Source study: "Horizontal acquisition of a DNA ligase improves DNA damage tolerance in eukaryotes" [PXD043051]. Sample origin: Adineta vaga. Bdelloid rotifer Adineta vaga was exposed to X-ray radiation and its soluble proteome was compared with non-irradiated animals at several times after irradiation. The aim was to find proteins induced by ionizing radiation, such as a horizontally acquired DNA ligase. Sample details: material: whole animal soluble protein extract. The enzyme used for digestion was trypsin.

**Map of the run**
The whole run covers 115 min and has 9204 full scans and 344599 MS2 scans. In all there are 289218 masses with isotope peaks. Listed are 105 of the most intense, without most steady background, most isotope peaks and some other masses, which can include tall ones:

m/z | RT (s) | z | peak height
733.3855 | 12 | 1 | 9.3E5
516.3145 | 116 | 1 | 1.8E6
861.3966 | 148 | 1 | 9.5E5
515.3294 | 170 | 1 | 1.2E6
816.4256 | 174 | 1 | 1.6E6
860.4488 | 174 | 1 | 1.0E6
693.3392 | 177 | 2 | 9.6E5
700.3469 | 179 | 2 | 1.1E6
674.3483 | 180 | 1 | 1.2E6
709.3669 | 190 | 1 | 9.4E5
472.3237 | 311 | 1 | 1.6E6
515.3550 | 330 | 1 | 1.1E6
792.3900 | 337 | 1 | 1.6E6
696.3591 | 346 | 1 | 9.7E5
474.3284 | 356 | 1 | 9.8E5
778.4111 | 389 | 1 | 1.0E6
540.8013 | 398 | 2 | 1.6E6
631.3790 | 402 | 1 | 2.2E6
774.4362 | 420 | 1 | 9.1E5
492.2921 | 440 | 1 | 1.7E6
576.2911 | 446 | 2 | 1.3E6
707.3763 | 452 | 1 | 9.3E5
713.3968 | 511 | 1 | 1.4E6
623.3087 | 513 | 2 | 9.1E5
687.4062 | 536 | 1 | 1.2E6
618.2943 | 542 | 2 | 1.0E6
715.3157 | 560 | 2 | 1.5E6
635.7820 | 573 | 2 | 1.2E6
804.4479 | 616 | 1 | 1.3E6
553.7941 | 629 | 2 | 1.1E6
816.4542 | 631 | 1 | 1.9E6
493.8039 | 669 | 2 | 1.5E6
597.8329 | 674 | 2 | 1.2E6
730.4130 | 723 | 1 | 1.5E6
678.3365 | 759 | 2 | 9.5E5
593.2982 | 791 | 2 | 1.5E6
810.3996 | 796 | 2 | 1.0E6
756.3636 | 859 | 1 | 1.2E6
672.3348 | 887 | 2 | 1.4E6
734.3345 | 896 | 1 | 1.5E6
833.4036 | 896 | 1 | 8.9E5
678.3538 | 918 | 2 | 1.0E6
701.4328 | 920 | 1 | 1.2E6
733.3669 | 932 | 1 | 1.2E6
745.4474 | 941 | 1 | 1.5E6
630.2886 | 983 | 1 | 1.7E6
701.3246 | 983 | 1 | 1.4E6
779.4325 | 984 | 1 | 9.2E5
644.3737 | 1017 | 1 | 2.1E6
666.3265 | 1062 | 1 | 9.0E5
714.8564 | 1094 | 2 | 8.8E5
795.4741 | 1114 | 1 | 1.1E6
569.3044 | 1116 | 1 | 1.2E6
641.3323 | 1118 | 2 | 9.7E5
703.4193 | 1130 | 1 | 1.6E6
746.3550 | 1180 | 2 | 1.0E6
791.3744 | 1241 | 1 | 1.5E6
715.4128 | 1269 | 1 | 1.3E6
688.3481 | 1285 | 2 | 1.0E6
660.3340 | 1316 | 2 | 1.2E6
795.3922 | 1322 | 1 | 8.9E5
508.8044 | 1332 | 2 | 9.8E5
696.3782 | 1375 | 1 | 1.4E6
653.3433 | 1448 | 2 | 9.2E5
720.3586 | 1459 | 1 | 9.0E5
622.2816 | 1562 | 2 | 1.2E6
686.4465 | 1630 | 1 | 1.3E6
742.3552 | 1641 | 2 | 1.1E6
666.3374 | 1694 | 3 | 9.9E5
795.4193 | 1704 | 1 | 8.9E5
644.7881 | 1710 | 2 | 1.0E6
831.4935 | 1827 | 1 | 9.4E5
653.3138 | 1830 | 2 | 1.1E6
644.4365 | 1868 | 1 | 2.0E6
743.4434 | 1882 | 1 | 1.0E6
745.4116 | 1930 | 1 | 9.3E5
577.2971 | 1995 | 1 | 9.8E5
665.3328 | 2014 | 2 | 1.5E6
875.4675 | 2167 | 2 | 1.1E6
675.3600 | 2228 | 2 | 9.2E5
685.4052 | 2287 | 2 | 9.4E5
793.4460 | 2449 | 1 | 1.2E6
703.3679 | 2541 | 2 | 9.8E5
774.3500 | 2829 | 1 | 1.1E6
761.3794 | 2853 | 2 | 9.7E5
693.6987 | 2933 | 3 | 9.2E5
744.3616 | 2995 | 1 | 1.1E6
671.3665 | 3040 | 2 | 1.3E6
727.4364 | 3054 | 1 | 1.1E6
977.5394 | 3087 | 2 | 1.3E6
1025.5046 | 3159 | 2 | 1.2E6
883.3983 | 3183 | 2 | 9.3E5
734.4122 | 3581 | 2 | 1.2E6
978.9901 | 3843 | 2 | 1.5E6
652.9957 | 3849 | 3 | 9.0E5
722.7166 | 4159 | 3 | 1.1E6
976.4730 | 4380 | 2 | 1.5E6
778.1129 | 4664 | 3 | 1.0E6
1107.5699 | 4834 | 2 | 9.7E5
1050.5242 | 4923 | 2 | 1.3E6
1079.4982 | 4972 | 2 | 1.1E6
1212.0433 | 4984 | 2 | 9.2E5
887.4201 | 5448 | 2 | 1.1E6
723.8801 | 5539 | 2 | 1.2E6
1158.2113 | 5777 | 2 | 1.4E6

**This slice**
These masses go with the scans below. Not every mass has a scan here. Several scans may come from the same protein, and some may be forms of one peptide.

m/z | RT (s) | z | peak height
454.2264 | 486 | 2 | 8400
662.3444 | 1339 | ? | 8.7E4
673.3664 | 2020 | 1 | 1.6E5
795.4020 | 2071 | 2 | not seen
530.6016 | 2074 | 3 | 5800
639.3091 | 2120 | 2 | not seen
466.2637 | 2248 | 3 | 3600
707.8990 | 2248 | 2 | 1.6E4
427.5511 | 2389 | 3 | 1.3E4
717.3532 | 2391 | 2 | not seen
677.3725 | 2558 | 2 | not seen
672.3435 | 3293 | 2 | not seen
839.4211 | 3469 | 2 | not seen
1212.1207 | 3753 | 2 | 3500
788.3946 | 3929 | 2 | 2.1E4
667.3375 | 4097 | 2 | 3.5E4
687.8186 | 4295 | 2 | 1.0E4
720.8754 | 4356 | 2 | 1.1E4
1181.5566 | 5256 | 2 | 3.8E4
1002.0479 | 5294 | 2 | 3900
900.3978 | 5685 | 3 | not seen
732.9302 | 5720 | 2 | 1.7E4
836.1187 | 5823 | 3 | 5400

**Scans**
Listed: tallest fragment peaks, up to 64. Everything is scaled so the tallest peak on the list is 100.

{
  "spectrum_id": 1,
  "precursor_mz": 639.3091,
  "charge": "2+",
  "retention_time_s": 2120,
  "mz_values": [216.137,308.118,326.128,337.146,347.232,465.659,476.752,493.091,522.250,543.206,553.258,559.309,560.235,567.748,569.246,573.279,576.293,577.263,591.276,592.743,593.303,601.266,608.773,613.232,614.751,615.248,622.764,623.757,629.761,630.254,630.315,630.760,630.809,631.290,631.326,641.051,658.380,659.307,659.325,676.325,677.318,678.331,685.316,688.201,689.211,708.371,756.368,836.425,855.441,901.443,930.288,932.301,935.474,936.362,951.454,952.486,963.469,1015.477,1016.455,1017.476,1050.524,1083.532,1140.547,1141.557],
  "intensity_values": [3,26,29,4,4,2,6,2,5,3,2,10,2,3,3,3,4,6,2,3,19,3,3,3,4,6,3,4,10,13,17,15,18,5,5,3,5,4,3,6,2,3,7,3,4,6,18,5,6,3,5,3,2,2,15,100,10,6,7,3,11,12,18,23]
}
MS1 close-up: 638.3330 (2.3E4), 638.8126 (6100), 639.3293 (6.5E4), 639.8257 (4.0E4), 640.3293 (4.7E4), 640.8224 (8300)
Candidate: HGMPVYPSFSR
Estimated probability: 0.99
Peaks accounted for:
| m/z | ion |
|---|---|
| 308.118 | b3-H2O |
| 326.128 | b3 |
| 476.752 | y8(2+) |
| 522.250 | b5 |
| 593.303 | y5 |
| 630.315 | precursor-H2O(2+) |
| 685.316 | b6 |
| 756.368 | y6 |
| 855.441 | y7 |
| 935.474 | y8-NH3 |
| 952.486 | y8 |
| 1016.455 | b9 |
| 1083.532 | y9 |
| 1140.547 | y10 |
| 1141.557 | y10 iso1 |
Likely co-fragmented peptide: QVVDQSAFVER/2 at m/z 639.33, with y6 708.371, y7 836.425, y8 951.454, y9 1050.524

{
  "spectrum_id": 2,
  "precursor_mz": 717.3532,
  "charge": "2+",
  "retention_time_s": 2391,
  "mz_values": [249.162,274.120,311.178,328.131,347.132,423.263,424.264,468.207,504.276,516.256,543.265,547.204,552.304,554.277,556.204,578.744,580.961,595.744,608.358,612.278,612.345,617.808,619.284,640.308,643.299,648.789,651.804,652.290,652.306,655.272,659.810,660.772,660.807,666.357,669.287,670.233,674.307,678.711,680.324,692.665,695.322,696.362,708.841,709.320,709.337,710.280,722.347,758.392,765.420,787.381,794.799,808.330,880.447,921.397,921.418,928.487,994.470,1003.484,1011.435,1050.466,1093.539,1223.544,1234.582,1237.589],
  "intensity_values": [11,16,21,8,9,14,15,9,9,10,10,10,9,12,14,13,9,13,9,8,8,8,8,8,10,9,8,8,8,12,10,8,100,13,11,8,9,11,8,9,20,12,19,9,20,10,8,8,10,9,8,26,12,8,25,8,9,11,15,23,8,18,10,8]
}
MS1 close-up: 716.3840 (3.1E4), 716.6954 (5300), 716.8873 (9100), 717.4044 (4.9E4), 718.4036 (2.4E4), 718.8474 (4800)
Candidate: LPNDNDVNEIYK
Estimated probability: 0.99
Peaks accounted for:
| m/z | ion |
|---|---|
| 423.263 | y3 |
| 552.304 | y4 |
| 556.204 | internal PNDND |
| 612.278 | y10(2+) |
| 651.804 | y11-H2O(2+) |
| 652.290 | y11-NH3(2+) |
| 652.306 | y11-H2O(2+) iso1 |
| 655.272 | internal PNDNDV |
| 660.807 | y11(2+) |
| 666.357 | y5 |
| 669.287 | b6 |
| 708.841 | precursor-NH3(2+) |
| 709.337 | precursor-NH3(2+) iso1 |
| 765.420 | y6 |
| 880.447 | y7 |
| 994.470 | y8 |
| 1011.435 | b9 |
| 1223.544 | y10 |

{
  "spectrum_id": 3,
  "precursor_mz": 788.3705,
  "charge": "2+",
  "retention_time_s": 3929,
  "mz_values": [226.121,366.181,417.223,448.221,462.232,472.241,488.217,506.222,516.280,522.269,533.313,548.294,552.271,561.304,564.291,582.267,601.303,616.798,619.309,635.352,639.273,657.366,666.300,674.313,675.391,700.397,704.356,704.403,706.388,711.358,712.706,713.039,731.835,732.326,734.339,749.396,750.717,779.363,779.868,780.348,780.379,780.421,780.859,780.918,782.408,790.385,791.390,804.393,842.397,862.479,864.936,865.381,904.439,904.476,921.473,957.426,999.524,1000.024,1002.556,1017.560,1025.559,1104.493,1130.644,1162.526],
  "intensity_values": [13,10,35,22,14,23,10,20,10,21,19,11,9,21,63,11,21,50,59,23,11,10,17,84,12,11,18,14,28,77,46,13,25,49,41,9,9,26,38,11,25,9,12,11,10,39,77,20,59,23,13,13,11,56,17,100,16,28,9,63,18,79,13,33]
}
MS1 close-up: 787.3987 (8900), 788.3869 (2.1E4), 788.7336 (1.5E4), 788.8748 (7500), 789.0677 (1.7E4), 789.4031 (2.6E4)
Candidate: LDDKFDMFFNQR
Estimated probability: 0.99
Peaks accounted for:
| m/z | ion |
|---|---|
| 417.223 | y3 |
| 472.241 | b4 |
| 506.222 | internal DDKF |
| 564.291 | y4 |
| 601.303 | b5-H2O |
| 616.798 | y9(2+) |
| 619.309 | b5 |
| 674.313 | y10(2+) |
| 711.358 | y5 |
| 734.339 | b6 |
| 779.363 | precursor-H2O(2+) |
| 779.868 | precursor-H2O(2+) iso1 |
| 842.397 | y6 |
| 865.381 | b7 |
| 957.426 | y7 |
| 1104.493 | y8 |
Likely co-fragmented peptide: LDHGVLAVGYGADSGKDYWLVK/3 at m/z 788.41, with b3 366.181, b5 522.269, b6 635.352, b7 706.388, b9 862.479

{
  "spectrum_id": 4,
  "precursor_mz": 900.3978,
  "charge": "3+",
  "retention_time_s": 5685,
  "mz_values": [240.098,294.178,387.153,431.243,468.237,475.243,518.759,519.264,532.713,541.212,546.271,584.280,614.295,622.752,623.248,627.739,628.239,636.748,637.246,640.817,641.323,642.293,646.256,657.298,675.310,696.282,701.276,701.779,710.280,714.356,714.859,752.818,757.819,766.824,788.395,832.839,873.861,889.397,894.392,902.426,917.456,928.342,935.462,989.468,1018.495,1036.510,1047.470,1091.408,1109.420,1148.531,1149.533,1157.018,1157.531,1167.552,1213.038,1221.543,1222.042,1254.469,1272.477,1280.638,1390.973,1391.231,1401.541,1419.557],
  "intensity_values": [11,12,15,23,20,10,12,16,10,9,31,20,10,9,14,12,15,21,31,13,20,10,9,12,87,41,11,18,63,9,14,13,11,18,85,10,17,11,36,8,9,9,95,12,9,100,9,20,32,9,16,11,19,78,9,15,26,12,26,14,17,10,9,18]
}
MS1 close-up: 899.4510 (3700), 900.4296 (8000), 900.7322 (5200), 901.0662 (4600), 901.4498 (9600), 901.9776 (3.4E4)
Candidate: EQIGYDH[+15.9949]SYYFIMTFLEDHFK
Estimated probability: 0.90
Peaks accounted for:
| m/z | ion |
|---|---|
| 240.098 | b2-H2O |
| 294.178 | y2 |
| 431.243 | y3 |
| 468.237 | y7(2+) |
| 518.759 | y8(2+) |
| 546.271 | y4 |
| 584.280 | y9(2+) |
| 640.817 | y10(2+) |
| 657.298 | y5-H2O |
| 675.310 | y5 |
| 701.779 | b11-NH3(2+) |
| 714.356 | y11(2+) |
| 714.859 | y11(2+) iso1 |
| 788.395 | y6 |
| 917.456 | y7-H2O |
| 935.462 | y7 |
| 1018.495 | y8-H2O |
| 1036.510 | y8 |
| 1149.533 | y9-H2O |
| 1167.552 | y9 |
| 1213.038 | y19-NH3(2+) |
| 1280.638 | y10 |

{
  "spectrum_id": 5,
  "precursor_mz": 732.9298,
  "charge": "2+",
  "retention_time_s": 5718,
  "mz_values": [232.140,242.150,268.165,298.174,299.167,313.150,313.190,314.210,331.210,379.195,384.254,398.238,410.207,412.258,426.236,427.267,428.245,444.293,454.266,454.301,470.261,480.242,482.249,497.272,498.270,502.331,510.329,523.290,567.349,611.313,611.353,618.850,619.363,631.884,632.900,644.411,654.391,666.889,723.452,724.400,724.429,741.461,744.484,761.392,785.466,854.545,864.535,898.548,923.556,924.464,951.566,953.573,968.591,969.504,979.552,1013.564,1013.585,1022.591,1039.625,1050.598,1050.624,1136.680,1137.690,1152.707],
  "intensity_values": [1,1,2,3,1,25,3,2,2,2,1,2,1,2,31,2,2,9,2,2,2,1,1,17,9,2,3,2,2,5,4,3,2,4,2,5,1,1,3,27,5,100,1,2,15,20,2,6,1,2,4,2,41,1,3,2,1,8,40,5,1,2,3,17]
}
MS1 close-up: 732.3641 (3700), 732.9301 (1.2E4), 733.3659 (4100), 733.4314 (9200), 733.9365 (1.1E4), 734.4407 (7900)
Candidate: [+42.0106]-AAQIANLPSLLVGR
Estimated probability: 0.99
Peaks accounted for:
| m/z | ion |
|---|---|
| 232.140 | y2 |
| 242.150 | internal QI |
| 298.174 | internal LPS |
| 313.150 | b3 |
| 313.190 | internal AQI |
| 314.210 | internal SLL |
| 331.210 | y3 |
| 398.238 | a4 |
| 412.258 | internal IANL |
| 426.236 | b4 |
| 427.267 | y4-NH3 |
| 444.293 | y4 |
| 480.242 | b5-NH3 |
| 497.272 | b5 |
| 510.329 | internal PSLLV |
| 567.349 | internal PSLLVG |
| 611.313 | b6 |
| 631.884 | y12-H2O(2+) |
| 644.411 | y6 |
| 723.452 | y7-H2O |
| 724.400 | b7 |
| 741.461 | y7 |
| 854.545 | y8 |
| 951.566 | y9-NH3 |
| 968.591 | y9 |
| 1022.591 | y10-NH3 |
| 1039.625 | y10 |
| 1152.707 | y11 |

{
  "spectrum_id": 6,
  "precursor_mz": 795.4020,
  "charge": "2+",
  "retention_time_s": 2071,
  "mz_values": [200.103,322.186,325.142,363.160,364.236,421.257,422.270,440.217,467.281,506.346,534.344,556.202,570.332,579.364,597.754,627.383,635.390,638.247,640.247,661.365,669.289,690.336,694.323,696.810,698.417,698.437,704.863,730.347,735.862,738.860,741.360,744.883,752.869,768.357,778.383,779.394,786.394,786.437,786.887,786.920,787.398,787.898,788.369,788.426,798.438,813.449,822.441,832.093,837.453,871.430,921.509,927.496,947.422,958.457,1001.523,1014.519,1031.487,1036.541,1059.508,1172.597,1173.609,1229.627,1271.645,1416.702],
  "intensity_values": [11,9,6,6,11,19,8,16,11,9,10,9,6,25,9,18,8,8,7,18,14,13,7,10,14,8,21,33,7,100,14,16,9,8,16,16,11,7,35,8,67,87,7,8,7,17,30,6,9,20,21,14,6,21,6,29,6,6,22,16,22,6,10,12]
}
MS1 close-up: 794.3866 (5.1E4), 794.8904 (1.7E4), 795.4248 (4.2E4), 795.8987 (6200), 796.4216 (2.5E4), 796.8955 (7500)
Compared with scan 2, this peptide measures about 156.10 Da heavier. The peaks in common include that scan's b6. Moved by the same mass, divided by the ion's charge: that scan's y3 to 579.364 (y4 here), y5 to 822.441 (y6 here), y6 to 921.509 (y7 here), y7 to 1036.541 (y8 here), y10(2+) to 690.336 (y11(2+) here).
Candidate: LPNDNDVNEIYKR
Estimated probability: 0.99
Peaks accounted for:
| m/z | ion |
|---|---|
| 440.217 | b4 |
| 556.202 | internal PNDND |
| 579.364 | y4 |
| 669.289 | b6 |
| 690.336 | y11(2+) |
| 730.347 | y12-NH3(2+) |
| 738.860 | y12(2+) |
| 768.357 | b7 |
| 786.394 | precursor-H2O(2+) |
| 786.887 | precursor-NH3(2+) |
| 822.441 | y6 |
| 921.509 | y7 |
| 1036.541 | y8 |

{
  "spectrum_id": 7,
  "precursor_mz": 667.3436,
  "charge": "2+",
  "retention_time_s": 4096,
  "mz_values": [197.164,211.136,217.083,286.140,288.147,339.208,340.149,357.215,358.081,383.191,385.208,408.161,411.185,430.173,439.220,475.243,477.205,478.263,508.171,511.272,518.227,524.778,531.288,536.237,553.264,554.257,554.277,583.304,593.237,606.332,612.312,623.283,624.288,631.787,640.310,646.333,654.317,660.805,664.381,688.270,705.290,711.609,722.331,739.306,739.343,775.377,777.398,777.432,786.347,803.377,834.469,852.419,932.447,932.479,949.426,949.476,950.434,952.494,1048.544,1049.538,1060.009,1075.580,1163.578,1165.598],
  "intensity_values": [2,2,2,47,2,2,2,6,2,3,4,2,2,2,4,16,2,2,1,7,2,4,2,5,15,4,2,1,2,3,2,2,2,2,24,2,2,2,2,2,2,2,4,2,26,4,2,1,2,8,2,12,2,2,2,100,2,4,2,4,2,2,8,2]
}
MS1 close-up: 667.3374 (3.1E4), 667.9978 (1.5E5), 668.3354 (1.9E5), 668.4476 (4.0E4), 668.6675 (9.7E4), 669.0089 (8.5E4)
Candidate: GIDVPIWNEYK
Estimated probability: 0.50
Runners-up: GLDVPIWNEYK 0.50
The sequence fits with Ile and with Leu.
Fragments explained for the leading candidate:
| m/z | ion |
|---|---|
| 286.140 | b3 |
| 357.215 | a4 |
| 385.208 | b4 |
| 430.173 | internal WNE |
| 439.220 | y3 |
| 475.243 | y7(2+) |
| 524.778 | y8(2+) |
| 536.237 | y4-NH3 |
| 553.264 | y4 |
| 593.237 | internal WNEY |
| 640.310 | internal PIWNE |
| 739.343 | y5 |
| 803.377 | internal PIWNEY |
| 852.419 | y6 |
| 932.447 | y7-NH3 |
| 949.476 | y7 |
| 1048.544 | y8 |
| 1163.578 | y9 |

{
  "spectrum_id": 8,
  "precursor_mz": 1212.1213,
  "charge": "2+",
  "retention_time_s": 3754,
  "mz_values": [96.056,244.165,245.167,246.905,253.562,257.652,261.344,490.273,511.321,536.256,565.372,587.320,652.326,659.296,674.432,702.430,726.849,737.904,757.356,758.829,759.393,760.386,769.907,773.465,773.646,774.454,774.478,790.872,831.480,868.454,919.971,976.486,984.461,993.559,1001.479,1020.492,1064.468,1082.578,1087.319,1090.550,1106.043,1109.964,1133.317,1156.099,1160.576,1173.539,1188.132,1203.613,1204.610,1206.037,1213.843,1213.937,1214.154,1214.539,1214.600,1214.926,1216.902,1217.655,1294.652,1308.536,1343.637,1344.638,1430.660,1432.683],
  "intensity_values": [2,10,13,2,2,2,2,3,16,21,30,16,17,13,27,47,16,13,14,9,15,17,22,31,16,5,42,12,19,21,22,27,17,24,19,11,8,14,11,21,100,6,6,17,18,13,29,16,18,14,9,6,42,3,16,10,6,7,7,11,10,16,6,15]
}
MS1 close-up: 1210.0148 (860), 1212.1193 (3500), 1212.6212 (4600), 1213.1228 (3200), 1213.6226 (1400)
Candidate: LVPLAAHAGYSPDC[+57.0215]IVATDEVPK
Estimated probability: 0.95
Peaks accounted for:
| m/z | ion |
|---|---|
| 244.165 | y2 |
| 565.372 | b6 |
| 674.432 | a7 |
| 702.430 | b7 |
| 726.849 | b14(2+) |
| 759.393 | y7 |
| 773.465 | b8 |
| 868.454 | b17(2+) |
| 976.486 | b19(2+) |
| 993.559 | b10 |
| 1090.550 | b21(2+) |
| 1106.043 | y21(2+) |
| 1203.613 | precursor-NH3(2+) |
| 1343.637 | y12 |
| 1344.638 | y12 iso1 |
| 1430.660 | y13 |

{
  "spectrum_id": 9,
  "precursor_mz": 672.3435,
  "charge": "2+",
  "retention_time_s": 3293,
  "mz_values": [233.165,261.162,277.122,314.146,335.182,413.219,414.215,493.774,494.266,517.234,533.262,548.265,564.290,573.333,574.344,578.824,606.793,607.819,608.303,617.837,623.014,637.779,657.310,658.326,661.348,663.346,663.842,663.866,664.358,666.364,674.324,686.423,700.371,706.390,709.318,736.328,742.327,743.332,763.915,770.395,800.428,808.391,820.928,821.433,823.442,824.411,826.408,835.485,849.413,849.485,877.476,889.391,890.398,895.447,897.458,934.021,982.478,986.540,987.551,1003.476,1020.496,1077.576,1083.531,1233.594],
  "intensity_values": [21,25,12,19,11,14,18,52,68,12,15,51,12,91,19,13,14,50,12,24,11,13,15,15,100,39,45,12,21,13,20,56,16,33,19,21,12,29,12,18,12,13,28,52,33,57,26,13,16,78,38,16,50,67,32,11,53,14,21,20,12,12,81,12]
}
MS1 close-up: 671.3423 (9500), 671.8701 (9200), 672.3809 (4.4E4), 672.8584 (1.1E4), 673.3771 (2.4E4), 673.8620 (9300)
Candidate: LFTSAYLQMNR
Estimated probability: 0.99
Peaks accounted for:
| m/z | ion |
|---|---|
| 233.165 | a2 |
| 261.162 | b2 |
| 533.262 | y9-H2O(2+) |
| 548.265 | y4 |
| 606.793 | y10-H2O(2+) |
| 661.348 | y5 |
| 663.346 | precursor-H2O(2+) |
| 663.842 | precursor-NH3(2+) |
| 824.411 | y6 |
| 895.447 | y7 |
| 982.478 | y8 |
| 1083.531 | y9 |

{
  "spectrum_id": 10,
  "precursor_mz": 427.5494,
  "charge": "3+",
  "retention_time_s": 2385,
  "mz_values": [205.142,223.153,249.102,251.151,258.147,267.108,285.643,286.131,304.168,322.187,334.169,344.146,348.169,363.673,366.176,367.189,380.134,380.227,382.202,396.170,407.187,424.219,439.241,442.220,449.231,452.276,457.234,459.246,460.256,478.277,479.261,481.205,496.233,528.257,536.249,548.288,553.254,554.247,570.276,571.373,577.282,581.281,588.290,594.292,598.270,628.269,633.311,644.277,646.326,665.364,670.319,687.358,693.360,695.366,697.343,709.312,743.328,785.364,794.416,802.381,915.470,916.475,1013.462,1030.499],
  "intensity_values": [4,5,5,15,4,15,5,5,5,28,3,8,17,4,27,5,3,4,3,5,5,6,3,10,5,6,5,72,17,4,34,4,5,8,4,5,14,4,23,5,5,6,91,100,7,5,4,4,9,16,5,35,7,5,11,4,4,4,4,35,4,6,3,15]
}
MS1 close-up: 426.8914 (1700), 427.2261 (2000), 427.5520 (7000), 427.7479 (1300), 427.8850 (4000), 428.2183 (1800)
Candidate: HLDLDLDHFR
Estimated probability: 0.99
Peaks accounted for:
| m/z | ion |
|---|---|
| 223.153 | a2 |
| 251.151 | b2 |
| 322.187 | y2 |
| 344.146 | internal DLD |
| 348.169 | b3-H2O |
| 366.176 | b3 |
| 442.220 | y3-NH3 |
| 449.231 | y7-H2O(2+) |
| 459.246 | y3 |
| 479.261 | b4 |
| 481.205 | internal DLDH |
| 594.292 | b5 |
| 687.358 | y5 |
| 785.364 | y6-NH3 |
| 802.381 | y6 |
| 915.470 | y7 |
| 1013.462 | y8-NH3 |
| 1030.499 | y8 |

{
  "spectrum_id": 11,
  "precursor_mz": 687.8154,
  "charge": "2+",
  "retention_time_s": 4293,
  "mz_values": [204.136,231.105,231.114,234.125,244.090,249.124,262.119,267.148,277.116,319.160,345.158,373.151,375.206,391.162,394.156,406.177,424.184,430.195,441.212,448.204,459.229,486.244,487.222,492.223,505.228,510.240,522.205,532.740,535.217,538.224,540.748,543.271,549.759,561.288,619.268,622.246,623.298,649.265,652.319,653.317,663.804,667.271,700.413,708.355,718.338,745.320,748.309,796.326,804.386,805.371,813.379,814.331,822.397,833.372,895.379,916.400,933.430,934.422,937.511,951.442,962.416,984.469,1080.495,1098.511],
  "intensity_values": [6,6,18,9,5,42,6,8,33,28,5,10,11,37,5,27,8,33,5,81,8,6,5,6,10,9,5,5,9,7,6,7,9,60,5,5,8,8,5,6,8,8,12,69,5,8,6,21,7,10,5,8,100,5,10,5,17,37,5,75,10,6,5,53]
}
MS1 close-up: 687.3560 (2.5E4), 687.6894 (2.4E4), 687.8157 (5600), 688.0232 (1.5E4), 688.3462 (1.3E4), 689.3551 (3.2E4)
Candidate: EFFENFIEDGK
Estimated probability: 0.99
Peaks accounted for:
| m/z | ion |
|---|---|
| 204.136 | y2 |
| 234.125 | internal NF-CO |
| 244.090 | internal EN |
| 249.124 | a2 |
| 262.119 | internal NF |
| 277.116 | b2 |
| 319.160 | y3 |
| 373.151 | internal FEN-H2O |
| 391.162 | internal FEN |
| 406.177 | b3-H2O |
| 424.184 | b3 |
| 430.195 | y4-H2O |
| 448.204 | y4 |
| 505.228 | internal FIED |
| 535.217 | b4-H2O |
| 540.748 | y9-H2O(2+) |
| 543.271 | y5-H2O |
| 549.759 | y9(2+) |
| 561.288 | y5 |
| 623.298 | y10(2+) |
| 649.265 | b5-H2O |
| 667.271 | b5 |
| 708.355 | y6 |
| 796.326 | b6-H2O |
| 804.386 | y7-H2O |
| 805.371 | y7-NH3 |
| 814.331 | b6 |
| 822.397 | y7 |
| 933.430 | y8-H2O |
| 934.422 | y8-NH3 |
| 951.442 | y8 |
| 1080.495 | y9-H2O |
| 1098.511 | y9 |

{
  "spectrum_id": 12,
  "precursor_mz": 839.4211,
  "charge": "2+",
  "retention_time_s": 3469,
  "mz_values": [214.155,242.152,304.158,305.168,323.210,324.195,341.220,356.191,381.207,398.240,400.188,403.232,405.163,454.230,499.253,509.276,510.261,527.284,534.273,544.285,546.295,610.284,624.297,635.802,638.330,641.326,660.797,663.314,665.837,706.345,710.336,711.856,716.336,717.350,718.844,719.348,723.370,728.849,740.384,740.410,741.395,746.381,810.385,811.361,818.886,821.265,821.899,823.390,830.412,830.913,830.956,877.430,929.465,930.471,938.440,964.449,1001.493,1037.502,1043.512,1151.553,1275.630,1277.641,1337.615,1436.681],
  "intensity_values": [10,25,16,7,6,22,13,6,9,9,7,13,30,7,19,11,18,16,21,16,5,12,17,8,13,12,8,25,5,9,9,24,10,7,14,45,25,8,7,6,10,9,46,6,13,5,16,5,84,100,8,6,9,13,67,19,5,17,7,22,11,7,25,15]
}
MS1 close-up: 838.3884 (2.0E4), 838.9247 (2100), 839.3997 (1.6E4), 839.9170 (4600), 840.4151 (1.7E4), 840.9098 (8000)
Candidate: no reliable match

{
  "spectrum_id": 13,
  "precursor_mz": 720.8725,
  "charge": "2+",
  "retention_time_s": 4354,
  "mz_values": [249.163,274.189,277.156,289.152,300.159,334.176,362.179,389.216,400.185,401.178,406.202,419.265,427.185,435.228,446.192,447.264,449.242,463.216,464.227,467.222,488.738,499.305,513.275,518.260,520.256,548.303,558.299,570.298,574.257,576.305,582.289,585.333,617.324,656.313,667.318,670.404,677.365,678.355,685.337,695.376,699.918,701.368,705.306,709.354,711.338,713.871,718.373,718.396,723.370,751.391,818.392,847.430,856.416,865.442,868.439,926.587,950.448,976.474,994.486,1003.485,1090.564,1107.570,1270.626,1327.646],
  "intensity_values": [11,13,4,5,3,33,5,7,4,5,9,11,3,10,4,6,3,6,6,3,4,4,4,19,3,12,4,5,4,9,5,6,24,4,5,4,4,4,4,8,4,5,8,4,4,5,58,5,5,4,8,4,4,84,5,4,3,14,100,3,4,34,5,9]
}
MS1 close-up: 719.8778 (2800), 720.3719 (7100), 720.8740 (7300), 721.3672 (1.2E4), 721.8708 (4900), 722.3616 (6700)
Candidate: LGYLEFTVEDVR
Estimated probability: 0.99
Peaks accounted for:
| m/z | ion |
|---|---|
| 274.189 | y2 |
| 277.156 | internal YL |
| 334.176 | b3 |
| 389.216 | y3 |
| 419.265 | a4 |
| 447.264 | b4 |
| 463.216 | internal GYLE |
| 488.738 | y8-H2O(2+) |
| 518.260 | y4 |
| 558.299 | b5-H2O |
| 576.305 | b5 |
| 617.324 | y5 |
| 695.376 | a6 |
| 718.373 | y6 |
| 723.370 | b6 |
| 847.430 | y7-H2O |
| 865.442 | y7 |
| 976.474 | y8-H2O |
| 994.486 | y8 |
| 1107.570 | y9 |
| 1270.626 | y10 |
| 1327.646 | y11 |

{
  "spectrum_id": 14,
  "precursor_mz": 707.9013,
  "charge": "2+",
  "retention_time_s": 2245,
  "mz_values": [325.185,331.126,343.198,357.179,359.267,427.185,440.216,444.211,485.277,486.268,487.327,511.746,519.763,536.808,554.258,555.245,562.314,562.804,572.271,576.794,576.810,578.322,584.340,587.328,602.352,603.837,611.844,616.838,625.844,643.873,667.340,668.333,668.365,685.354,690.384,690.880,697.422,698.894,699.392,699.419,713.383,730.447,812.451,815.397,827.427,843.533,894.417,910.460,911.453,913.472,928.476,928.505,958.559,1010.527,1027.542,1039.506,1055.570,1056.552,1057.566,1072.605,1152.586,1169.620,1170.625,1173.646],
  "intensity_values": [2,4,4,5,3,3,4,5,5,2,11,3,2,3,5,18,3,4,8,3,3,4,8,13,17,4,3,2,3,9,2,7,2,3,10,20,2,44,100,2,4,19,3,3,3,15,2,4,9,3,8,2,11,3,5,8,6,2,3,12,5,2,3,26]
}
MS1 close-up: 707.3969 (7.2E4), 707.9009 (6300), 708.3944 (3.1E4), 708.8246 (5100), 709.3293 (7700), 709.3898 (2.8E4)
Candidate: QLTNDLKDQLVK
Estimated probability: 0.99
Peaks accounted for:
| m/z | ion |
|---|---|
| 325.185 | b3-H2O |
| 331.126 | internal TND |
| 343.198 | b3 |
| 357.179 | internal DQL |
| 359.267 | y3 |
| 440.216 | b4-NH3 |
| 444.211 | internal LTND |
| 485.277 | internal LKDQ |
| 487.327 | y4 |
| 519.763 | b9-H2O(2+) |
| 536.808 | y9(2+) |
| 554.258 | b5-H2O |
| 555.245 | b5-NH3 |
| 572.271 | b5 |
| 576.794 | b10-NH3(2+) |
| 578.322 | y10-H2O(2+) |
| 584.340 | y5-H2O |
| 587.328 | y10(2+) |
| 602.352 | y5 |
| 625.844 | b11-H2O(2+) |
| 643.873 | y11(2+) |
| 667.340 | b6-H2O |
| 668.333 | b6-NH3 |
| 685.354 | b6 |
| 698.894 | precursor-H2O(2+) |
| 699.392 | precursor-NH3(2+) |
| 730.447 | y6 |
| 843.533 | y7 |
| 910.460 | b8-H2O |
| 911.453 | b8-NH3 |
| 928.476 | b8 |
| 958.559 | y8 |
| 1039.506 | b9-NH3 |
| 1055.570 | y9-NH3 |
| 1072.605 | y9 |
| 1152.586 | b10-NH3 |
| 1169.620 | b10 |
| 1173.646 | y10 |

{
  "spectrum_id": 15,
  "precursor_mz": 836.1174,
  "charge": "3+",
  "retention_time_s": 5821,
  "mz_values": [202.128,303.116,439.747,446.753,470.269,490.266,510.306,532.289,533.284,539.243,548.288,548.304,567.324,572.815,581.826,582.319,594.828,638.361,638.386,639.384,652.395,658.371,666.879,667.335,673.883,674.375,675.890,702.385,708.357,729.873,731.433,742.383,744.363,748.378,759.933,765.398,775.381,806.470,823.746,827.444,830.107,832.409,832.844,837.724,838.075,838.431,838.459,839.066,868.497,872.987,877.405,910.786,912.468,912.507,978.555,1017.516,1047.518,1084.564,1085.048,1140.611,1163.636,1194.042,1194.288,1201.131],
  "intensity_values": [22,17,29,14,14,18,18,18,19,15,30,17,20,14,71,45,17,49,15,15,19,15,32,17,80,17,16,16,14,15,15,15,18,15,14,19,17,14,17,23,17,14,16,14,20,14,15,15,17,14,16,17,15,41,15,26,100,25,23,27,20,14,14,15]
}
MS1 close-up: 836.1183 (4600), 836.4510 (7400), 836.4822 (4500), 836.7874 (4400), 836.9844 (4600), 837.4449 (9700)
Candidate: GRPSPAQALANVIALGLDDVAAC[+57.0215]VK
Estimated probability: 0.90
Peaks accounted for:
| m/z | ion |
|---|---|
| 439.747 | b9(2+) |
| 532.289 | b11(2+) |
| 548.288 | y5 |
| 572.815 | b12-H2O(2+) |
| 581.826 | b12(2+) |
| 638.361 | b13(2+) |
| 673.883 | b14(2+) |
| 744.363 | y7-H2O |
| 748.378 | b8-NH3 |
| 765.398 | b8 |
| 806.470 | b17-H2O(2+) |
| 830.107 | precursor-H2O(3+) |
| 872.987 | b18(2+) |
| 877.405 | y8 |
| 1047.518 | y10 |

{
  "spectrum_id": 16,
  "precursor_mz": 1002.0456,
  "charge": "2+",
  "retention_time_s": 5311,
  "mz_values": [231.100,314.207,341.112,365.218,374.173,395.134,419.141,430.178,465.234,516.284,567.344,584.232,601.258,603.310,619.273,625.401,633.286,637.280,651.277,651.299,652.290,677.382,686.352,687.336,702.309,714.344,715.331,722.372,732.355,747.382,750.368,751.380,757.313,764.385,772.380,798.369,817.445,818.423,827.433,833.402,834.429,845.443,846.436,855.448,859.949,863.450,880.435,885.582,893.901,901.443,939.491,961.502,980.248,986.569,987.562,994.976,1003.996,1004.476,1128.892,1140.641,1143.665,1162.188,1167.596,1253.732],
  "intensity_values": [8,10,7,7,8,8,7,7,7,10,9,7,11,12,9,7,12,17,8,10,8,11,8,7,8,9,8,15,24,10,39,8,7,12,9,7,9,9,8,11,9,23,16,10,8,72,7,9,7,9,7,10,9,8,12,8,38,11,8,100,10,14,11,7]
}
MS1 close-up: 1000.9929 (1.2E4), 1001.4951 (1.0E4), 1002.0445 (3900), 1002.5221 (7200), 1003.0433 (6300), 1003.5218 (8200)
Candidate: VGEYSTLIPGALESINALR
Estimated probability: 0.60
Peaks accounted for:
| m/z | ion |
|---|---|
| 465.234 | internal YSTL |
| 619.273 | b6-H2O |
| 637.280 | b6 |
| 722.372 | a7 |
| 732.355 | b7-H2O |
| 750.368 | b7 |
| 845.443 | b8-H2O |
| 863.450 | b8 |
| 986.569 | y9 |
| 1140.641 | y11 |
| 1253.732 | y12 |

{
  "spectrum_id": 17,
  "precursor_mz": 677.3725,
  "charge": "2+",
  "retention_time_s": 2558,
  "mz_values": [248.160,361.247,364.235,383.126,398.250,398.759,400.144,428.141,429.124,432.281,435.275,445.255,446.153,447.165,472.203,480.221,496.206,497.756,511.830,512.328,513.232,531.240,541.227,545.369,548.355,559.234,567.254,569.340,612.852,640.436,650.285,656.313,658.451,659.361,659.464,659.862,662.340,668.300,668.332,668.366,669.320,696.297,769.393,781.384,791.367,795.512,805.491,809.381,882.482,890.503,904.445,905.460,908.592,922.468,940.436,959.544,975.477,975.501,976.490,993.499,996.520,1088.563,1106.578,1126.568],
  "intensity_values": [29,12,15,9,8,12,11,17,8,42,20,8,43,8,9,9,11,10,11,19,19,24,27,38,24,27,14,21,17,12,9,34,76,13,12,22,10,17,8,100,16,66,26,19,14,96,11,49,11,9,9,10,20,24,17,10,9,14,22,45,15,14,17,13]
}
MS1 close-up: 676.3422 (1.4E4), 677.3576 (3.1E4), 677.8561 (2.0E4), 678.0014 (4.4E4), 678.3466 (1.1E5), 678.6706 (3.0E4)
Candidate: ESDNIHIIALTK
Estimated probability: 0.99
Peaks accounted for:
| m/z | ion |
|---|---|
| 248.160 | y2 |
| 361.247 | y3 |
| 364.235 | internal IHI |
| 398.250 | y7(2+) |
| 428.141 | b4-H2O |
| 429.124 | b4-NH3 |
| 432.281 | y4 |
| 435.275 | internal HIIA |
| 446.153 | b4 |
| 480.221 | internal DNIH |
| 511.830 | y9(2+) |
| 531.240 | a5 |
| 541.227 | b5-H2O |
| 545.369 | y5 |
| 559.234 | b5 |
| 569.340 | y10(2+) |
| 612.852 | y11(2+) |
| 640.436 | y6-H2O |
| 658.451 | y6 |
| 668.300 | a6 |
| 668.366 | precursor-H2O(2+) |
| 696.297 | b6 |
| 781.384 | a7 |
| 791.367 | b7-H2O |
| 795.512 | y7 |
| 809.381 | b7 |
| 904.445 | b8-H2O |
| 908.592 | y8 |
| 922.468 | b8 |
| 975.501 | b9-H2O |
| 976.490 | b9-NH3 |
| 993.499 | b9 |
| 1088.563 | b10-H2O |
| 1106.578 | b10 |

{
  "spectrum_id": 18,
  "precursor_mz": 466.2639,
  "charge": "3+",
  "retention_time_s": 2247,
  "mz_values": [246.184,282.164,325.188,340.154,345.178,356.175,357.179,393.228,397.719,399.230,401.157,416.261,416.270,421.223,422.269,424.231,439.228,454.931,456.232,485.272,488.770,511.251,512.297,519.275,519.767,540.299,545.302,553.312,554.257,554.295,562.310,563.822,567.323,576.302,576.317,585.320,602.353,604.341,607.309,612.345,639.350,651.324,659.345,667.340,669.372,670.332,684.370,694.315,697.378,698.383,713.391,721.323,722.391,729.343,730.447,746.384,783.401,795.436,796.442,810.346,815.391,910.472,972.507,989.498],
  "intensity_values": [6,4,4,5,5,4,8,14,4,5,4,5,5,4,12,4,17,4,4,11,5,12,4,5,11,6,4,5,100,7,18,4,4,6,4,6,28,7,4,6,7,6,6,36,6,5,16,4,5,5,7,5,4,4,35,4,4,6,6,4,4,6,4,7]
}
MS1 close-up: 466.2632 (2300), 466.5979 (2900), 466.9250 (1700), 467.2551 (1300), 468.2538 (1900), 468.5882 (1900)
Against scan 14, the neutral mass is about 18.02 Da lighter. The peaks in common include that scan's y5 and y6. Moved by the same mass: that scan's b3 to 325.188, b5 to 554.257, b6 to 667.340, b8 to 910.472.
Candidate: QLT[-18.0106]NDLKDQLVK
Estimated probability: 0.60
Runners-up: QLTND[-18.0106]LKDQLVK 0.25
The site of the modification is ambiguous.
Fragments explained for the leading candidate:
| m/z | ion |
|---|---|
| 246.184 | y2 |
| 325.188 | b3 |
| 357.179 | internal DQL |
| 421.223 | b4-H2O |
| 422.269 | y7(2+) |
| 439.228 | b4 |
| 485.272 | internal LKDQ |
| 511.251 | b9-NH3(2+) |
| 519.767 | b9(2+) |
| 554.257 | b5 |
| 576.302 | b10(2+) |
| 585.320 | y5-NH3 |
| 602.353 | y5 |
| 639.350 | a6 |
| 667.340 | b6 |
| 730.447 | y6 |
| 795.436 | b7 |
| 910.472 | b8 |

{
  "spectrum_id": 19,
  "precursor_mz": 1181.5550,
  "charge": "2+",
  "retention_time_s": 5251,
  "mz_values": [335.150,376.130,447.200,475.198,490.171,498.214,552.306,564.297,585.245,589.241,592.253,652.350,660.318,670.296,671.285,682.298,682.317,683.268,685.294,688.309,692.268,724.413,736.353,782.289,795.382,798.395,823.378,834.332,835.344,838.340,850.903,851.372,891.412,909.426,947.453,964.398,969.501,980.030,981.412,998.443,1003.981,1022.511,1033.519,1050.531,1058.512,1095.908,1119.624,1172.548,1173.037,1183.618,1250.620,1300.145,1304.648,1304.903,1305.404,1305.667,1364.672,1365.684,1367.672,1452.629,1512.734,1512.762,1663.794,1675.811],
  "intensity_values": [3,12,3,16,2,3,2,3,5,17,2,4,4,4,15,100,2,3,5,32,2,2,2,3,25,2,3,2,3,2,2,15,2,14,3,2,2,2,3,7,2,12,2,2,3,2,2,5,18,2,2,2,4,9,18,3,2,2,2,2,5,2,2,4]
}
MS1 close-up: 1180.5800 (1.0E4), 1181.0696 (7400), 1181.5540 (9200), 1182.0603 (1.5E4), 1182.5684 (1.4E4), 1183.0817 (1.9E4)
Candidate: not identified

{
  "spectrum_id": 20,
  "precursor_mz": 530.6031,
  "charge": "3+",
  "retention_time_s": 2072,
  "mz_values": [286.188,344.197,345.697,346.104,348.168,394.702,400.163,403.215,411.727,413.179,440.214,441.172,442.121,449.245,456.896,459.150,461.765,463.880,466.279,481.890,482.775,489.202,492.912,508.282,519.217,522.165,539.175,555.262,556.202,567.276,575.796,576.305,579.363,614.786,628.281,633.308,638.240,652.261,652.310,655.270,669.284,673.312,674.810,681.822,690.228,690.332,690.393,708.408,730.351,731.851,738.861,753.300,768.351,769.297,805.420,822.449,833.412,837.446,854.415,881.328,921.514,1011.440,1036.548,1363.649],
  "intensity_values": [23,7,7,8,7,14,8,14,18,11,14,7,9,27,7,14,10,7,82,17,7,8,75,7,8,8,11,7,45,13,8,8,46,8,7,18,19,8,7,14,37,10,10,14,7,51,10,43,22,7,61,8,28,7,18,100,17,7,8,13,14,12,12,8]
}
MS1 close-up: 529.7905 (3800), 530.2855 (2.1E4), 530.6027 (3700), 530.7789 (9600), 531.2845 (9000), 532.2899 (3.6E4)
The same neutral mass as scan 6, in a different charge state and at about the same time. Recurring here: that scan's b6, b7, y4, y6, y7, y8, y11(2+) and y12(2+).
Candidate: LPNDNDVNEIYKR
Estimated probability: 0.99
Peaks accounted for:
| m/z | ion |
|---|---|
| 286.188 | y2-NH3 |
| 345.697 | y5-H2O(2+) |
| 403.215 | y6-NH3(2+) |
| 411.727 | y6(2+) |
| 440.214 | b4 |
| 441.172 | internal PNDN |
| 449.245 | y3-NH3 |
| 459.150 | internal NDND |
| 466.279 | y3 |
| 556.202 | internal PNDND |
| 567.276 | y9-NH3(2+) |
| 575.796 | y9(2+) |
| 579.363 | y4 |
| 633.308 | y10(2+) |
| 652.261 | b6-NH3 |
| 655.270 | internal PNDNDV |
| 669.284 | b6 |
| 681.822 | y11-NH3(2+) |
| 690.332 | y11(2+) |
| 690.393 | y5-H2O |
| 708.408 | y5 |
| 730.351 | y12-NH3(2+) |
| 738.861 | y12(2+) |
| 768.351 | b7 |
| 805.420 | y6-NH3 |
| 822.449 | y6 |
| 921.514 | y7 |
| 1011.440 | b9 |
| 1036.548 | y8 |

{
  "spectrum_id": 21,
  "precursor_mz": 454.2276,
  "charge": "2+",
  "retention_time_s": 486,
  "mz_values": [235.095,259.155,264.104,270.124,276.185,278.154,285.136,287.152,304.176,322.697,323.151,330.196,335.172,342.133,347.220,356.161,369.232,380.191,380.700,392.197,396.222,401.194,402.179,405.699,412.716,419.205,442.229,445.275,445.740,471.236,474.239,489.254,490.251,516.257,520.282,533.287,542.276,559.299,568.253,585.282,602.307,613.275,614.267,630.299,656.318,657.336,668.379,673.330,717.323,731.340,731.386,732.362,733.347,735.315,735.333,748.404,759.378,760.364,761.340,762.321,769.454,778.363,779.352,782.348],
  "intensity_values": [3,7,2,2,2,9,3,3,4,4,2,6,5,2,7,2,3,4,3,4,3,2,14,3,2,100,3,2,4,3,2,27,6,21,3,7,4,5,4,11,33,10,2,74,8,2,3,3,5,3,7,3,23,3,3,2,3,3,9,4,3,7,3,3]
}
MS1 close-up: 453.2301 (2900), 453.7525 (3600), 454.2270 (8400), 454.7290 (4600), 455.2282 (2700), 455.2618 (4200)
Candidate: RFDPNMK
Estimated probability: 0.98
Peaks accounted for:
| m/z | ion |
|---|---|
| 276.185 | a2 |
| 278.154 | y2 |
| 287.152 | b2-NH3 |
| 304.176 | b2 |
| 392.197 | y3 |
| 401.194 | b3-H2O |
| 402.179 | b3-NH3 |
| 419.205 | b3 |
| 471.236 | y4-H2O |
| 489.254 | y4 |
| 516.257 | b4 |
| 602.307 | a5 |
| 613.275 | b5-NH3 |
| 630.299 | b5 |
| 733.347 | a6 |
| 761.340 | b6 |

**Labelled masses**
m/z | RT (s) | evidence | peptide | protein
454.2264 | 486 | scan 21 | RFDPNMK | Uncharacterized protein (A0A813UQX9)
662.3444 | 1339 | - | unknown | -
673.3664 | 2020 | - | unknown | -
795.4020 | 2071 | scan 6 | LPNDNDVNEIYKR | Phosphonoacetaldehyde hydrolase (A0A0A0UEL1)
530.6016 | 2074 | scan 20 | LPNDNDVNEIYKR | Phosphonoacetaldehyde hydrolase (A0A0A0UEL1)
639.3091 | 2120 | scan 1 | HGMPVYPSFSR | Uncharacterized protein (A0A813UQX9)
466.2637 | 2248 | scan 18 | QLT[-18.0106]NDLKDQLVK (site uncertain) | a variant or close relative of ubiquitinyl hydrolase 1 (A0A814NYT1)
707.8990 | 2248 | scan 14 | QLTNDLKDQLVK | a variant or close relative of ubiquitinyl hydrolase 1 (A0A814NYT1)
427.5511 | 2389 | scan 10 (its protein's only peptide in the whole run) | HLDLDLDHFR | 6-pyruvoyltetrahydropterin synthase (A0A815LF09) (rests on one peptide)
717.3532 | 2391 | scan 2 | LPNDNDVNEIYK | Phosphonoacetaldehyde hydrolase (A0A0A0UEL1)
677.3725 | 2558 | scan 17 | ESDNIHIIALTK | ubiquitinyl hydrolase 1 (A0A814NYT1)
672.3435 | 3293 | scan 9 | LFTSAYLQMNR | ubiquitinyl hydrolase 1 (A0A814NYT1)
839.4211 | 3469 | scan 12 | unknown | -
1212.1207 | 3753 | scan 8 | LVPLAAHAGYSPDC[+57.0215]IVATDEVPK | Phosphonoacetaldehyde hydrolase (A0A0A0UEL1)
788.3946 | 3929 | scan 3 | LDDKFDMFFNQR | Uncharacterized protein (A0A814K5B5)
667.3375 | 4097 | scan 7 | GIDVPIWNEYK (I or L uncertain) | L-fucose mutarotase (A0A814U4P9)
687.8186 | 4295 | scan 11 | EFFENFIEDGK | ubiquitinyl hydrolase 1 (A0A814NYT1)
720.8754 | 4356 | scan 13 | LGYLEFTVEDVR | ubiquitinyl hydrolase 1 (A0A814NYT1)
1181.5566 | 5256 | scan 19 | unknown | -
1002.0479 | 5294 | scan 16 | VGEYSTLIPGALESINALR (uncertain) | Phosphonoacetaldehyde hydrolase (A0A0A0UEL1), if the peptide is right
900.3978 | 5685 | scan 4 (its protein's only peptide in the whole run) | EQIGYDH[+15.9949]SYYFIMTFLEDHFK | S-formylglutathione hydrolase (A0A814PUN0) (rests on one peptide)
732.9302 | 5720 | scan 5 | [+42.0106]-AAQIANLPSLLVGR | Uncharacterized protein (A0A814K5B5)
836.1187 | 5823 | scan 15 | GRPSPAQALANVIALGLDDVAAC[+57.0215]VK | Phosphonoacetaldehyde hydrolase (A0A0A0UEL1)

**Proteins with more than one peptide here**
- Scans 1 and 21: 2 peptides of Uncharacterized protein (BJG266_LOCUS6564, A0A813UQX9, Adineta steineri). These scans cover residues 125-131 and 196-206 of its 248 residues.
- Scans 2, 6, 8, 15 and 20: 4 peptides of Phosphonoacetaldehyde hydrolase (A0A0A0UEL1, Adineta vaga). These scans cover residues 29-41 and 88-135 of its 139 residues. Scan 16 may belong here too.
- Scans 3 and 5: 2 peptides of Uncharacterized protein (EDS130_LOCUS17228, A0A814K5B5, Adineta ricciae). These scans cover residues 2-15 and 34-45 of its 134 residues.
- Scans 9, 11, 13, 14, 17 and 18: 5 peptides of ubiquitinyl hydrolase 1 (EDS130_LOCUS19958, A0A814NYT1, Adineta ricciae) or of its close relatives.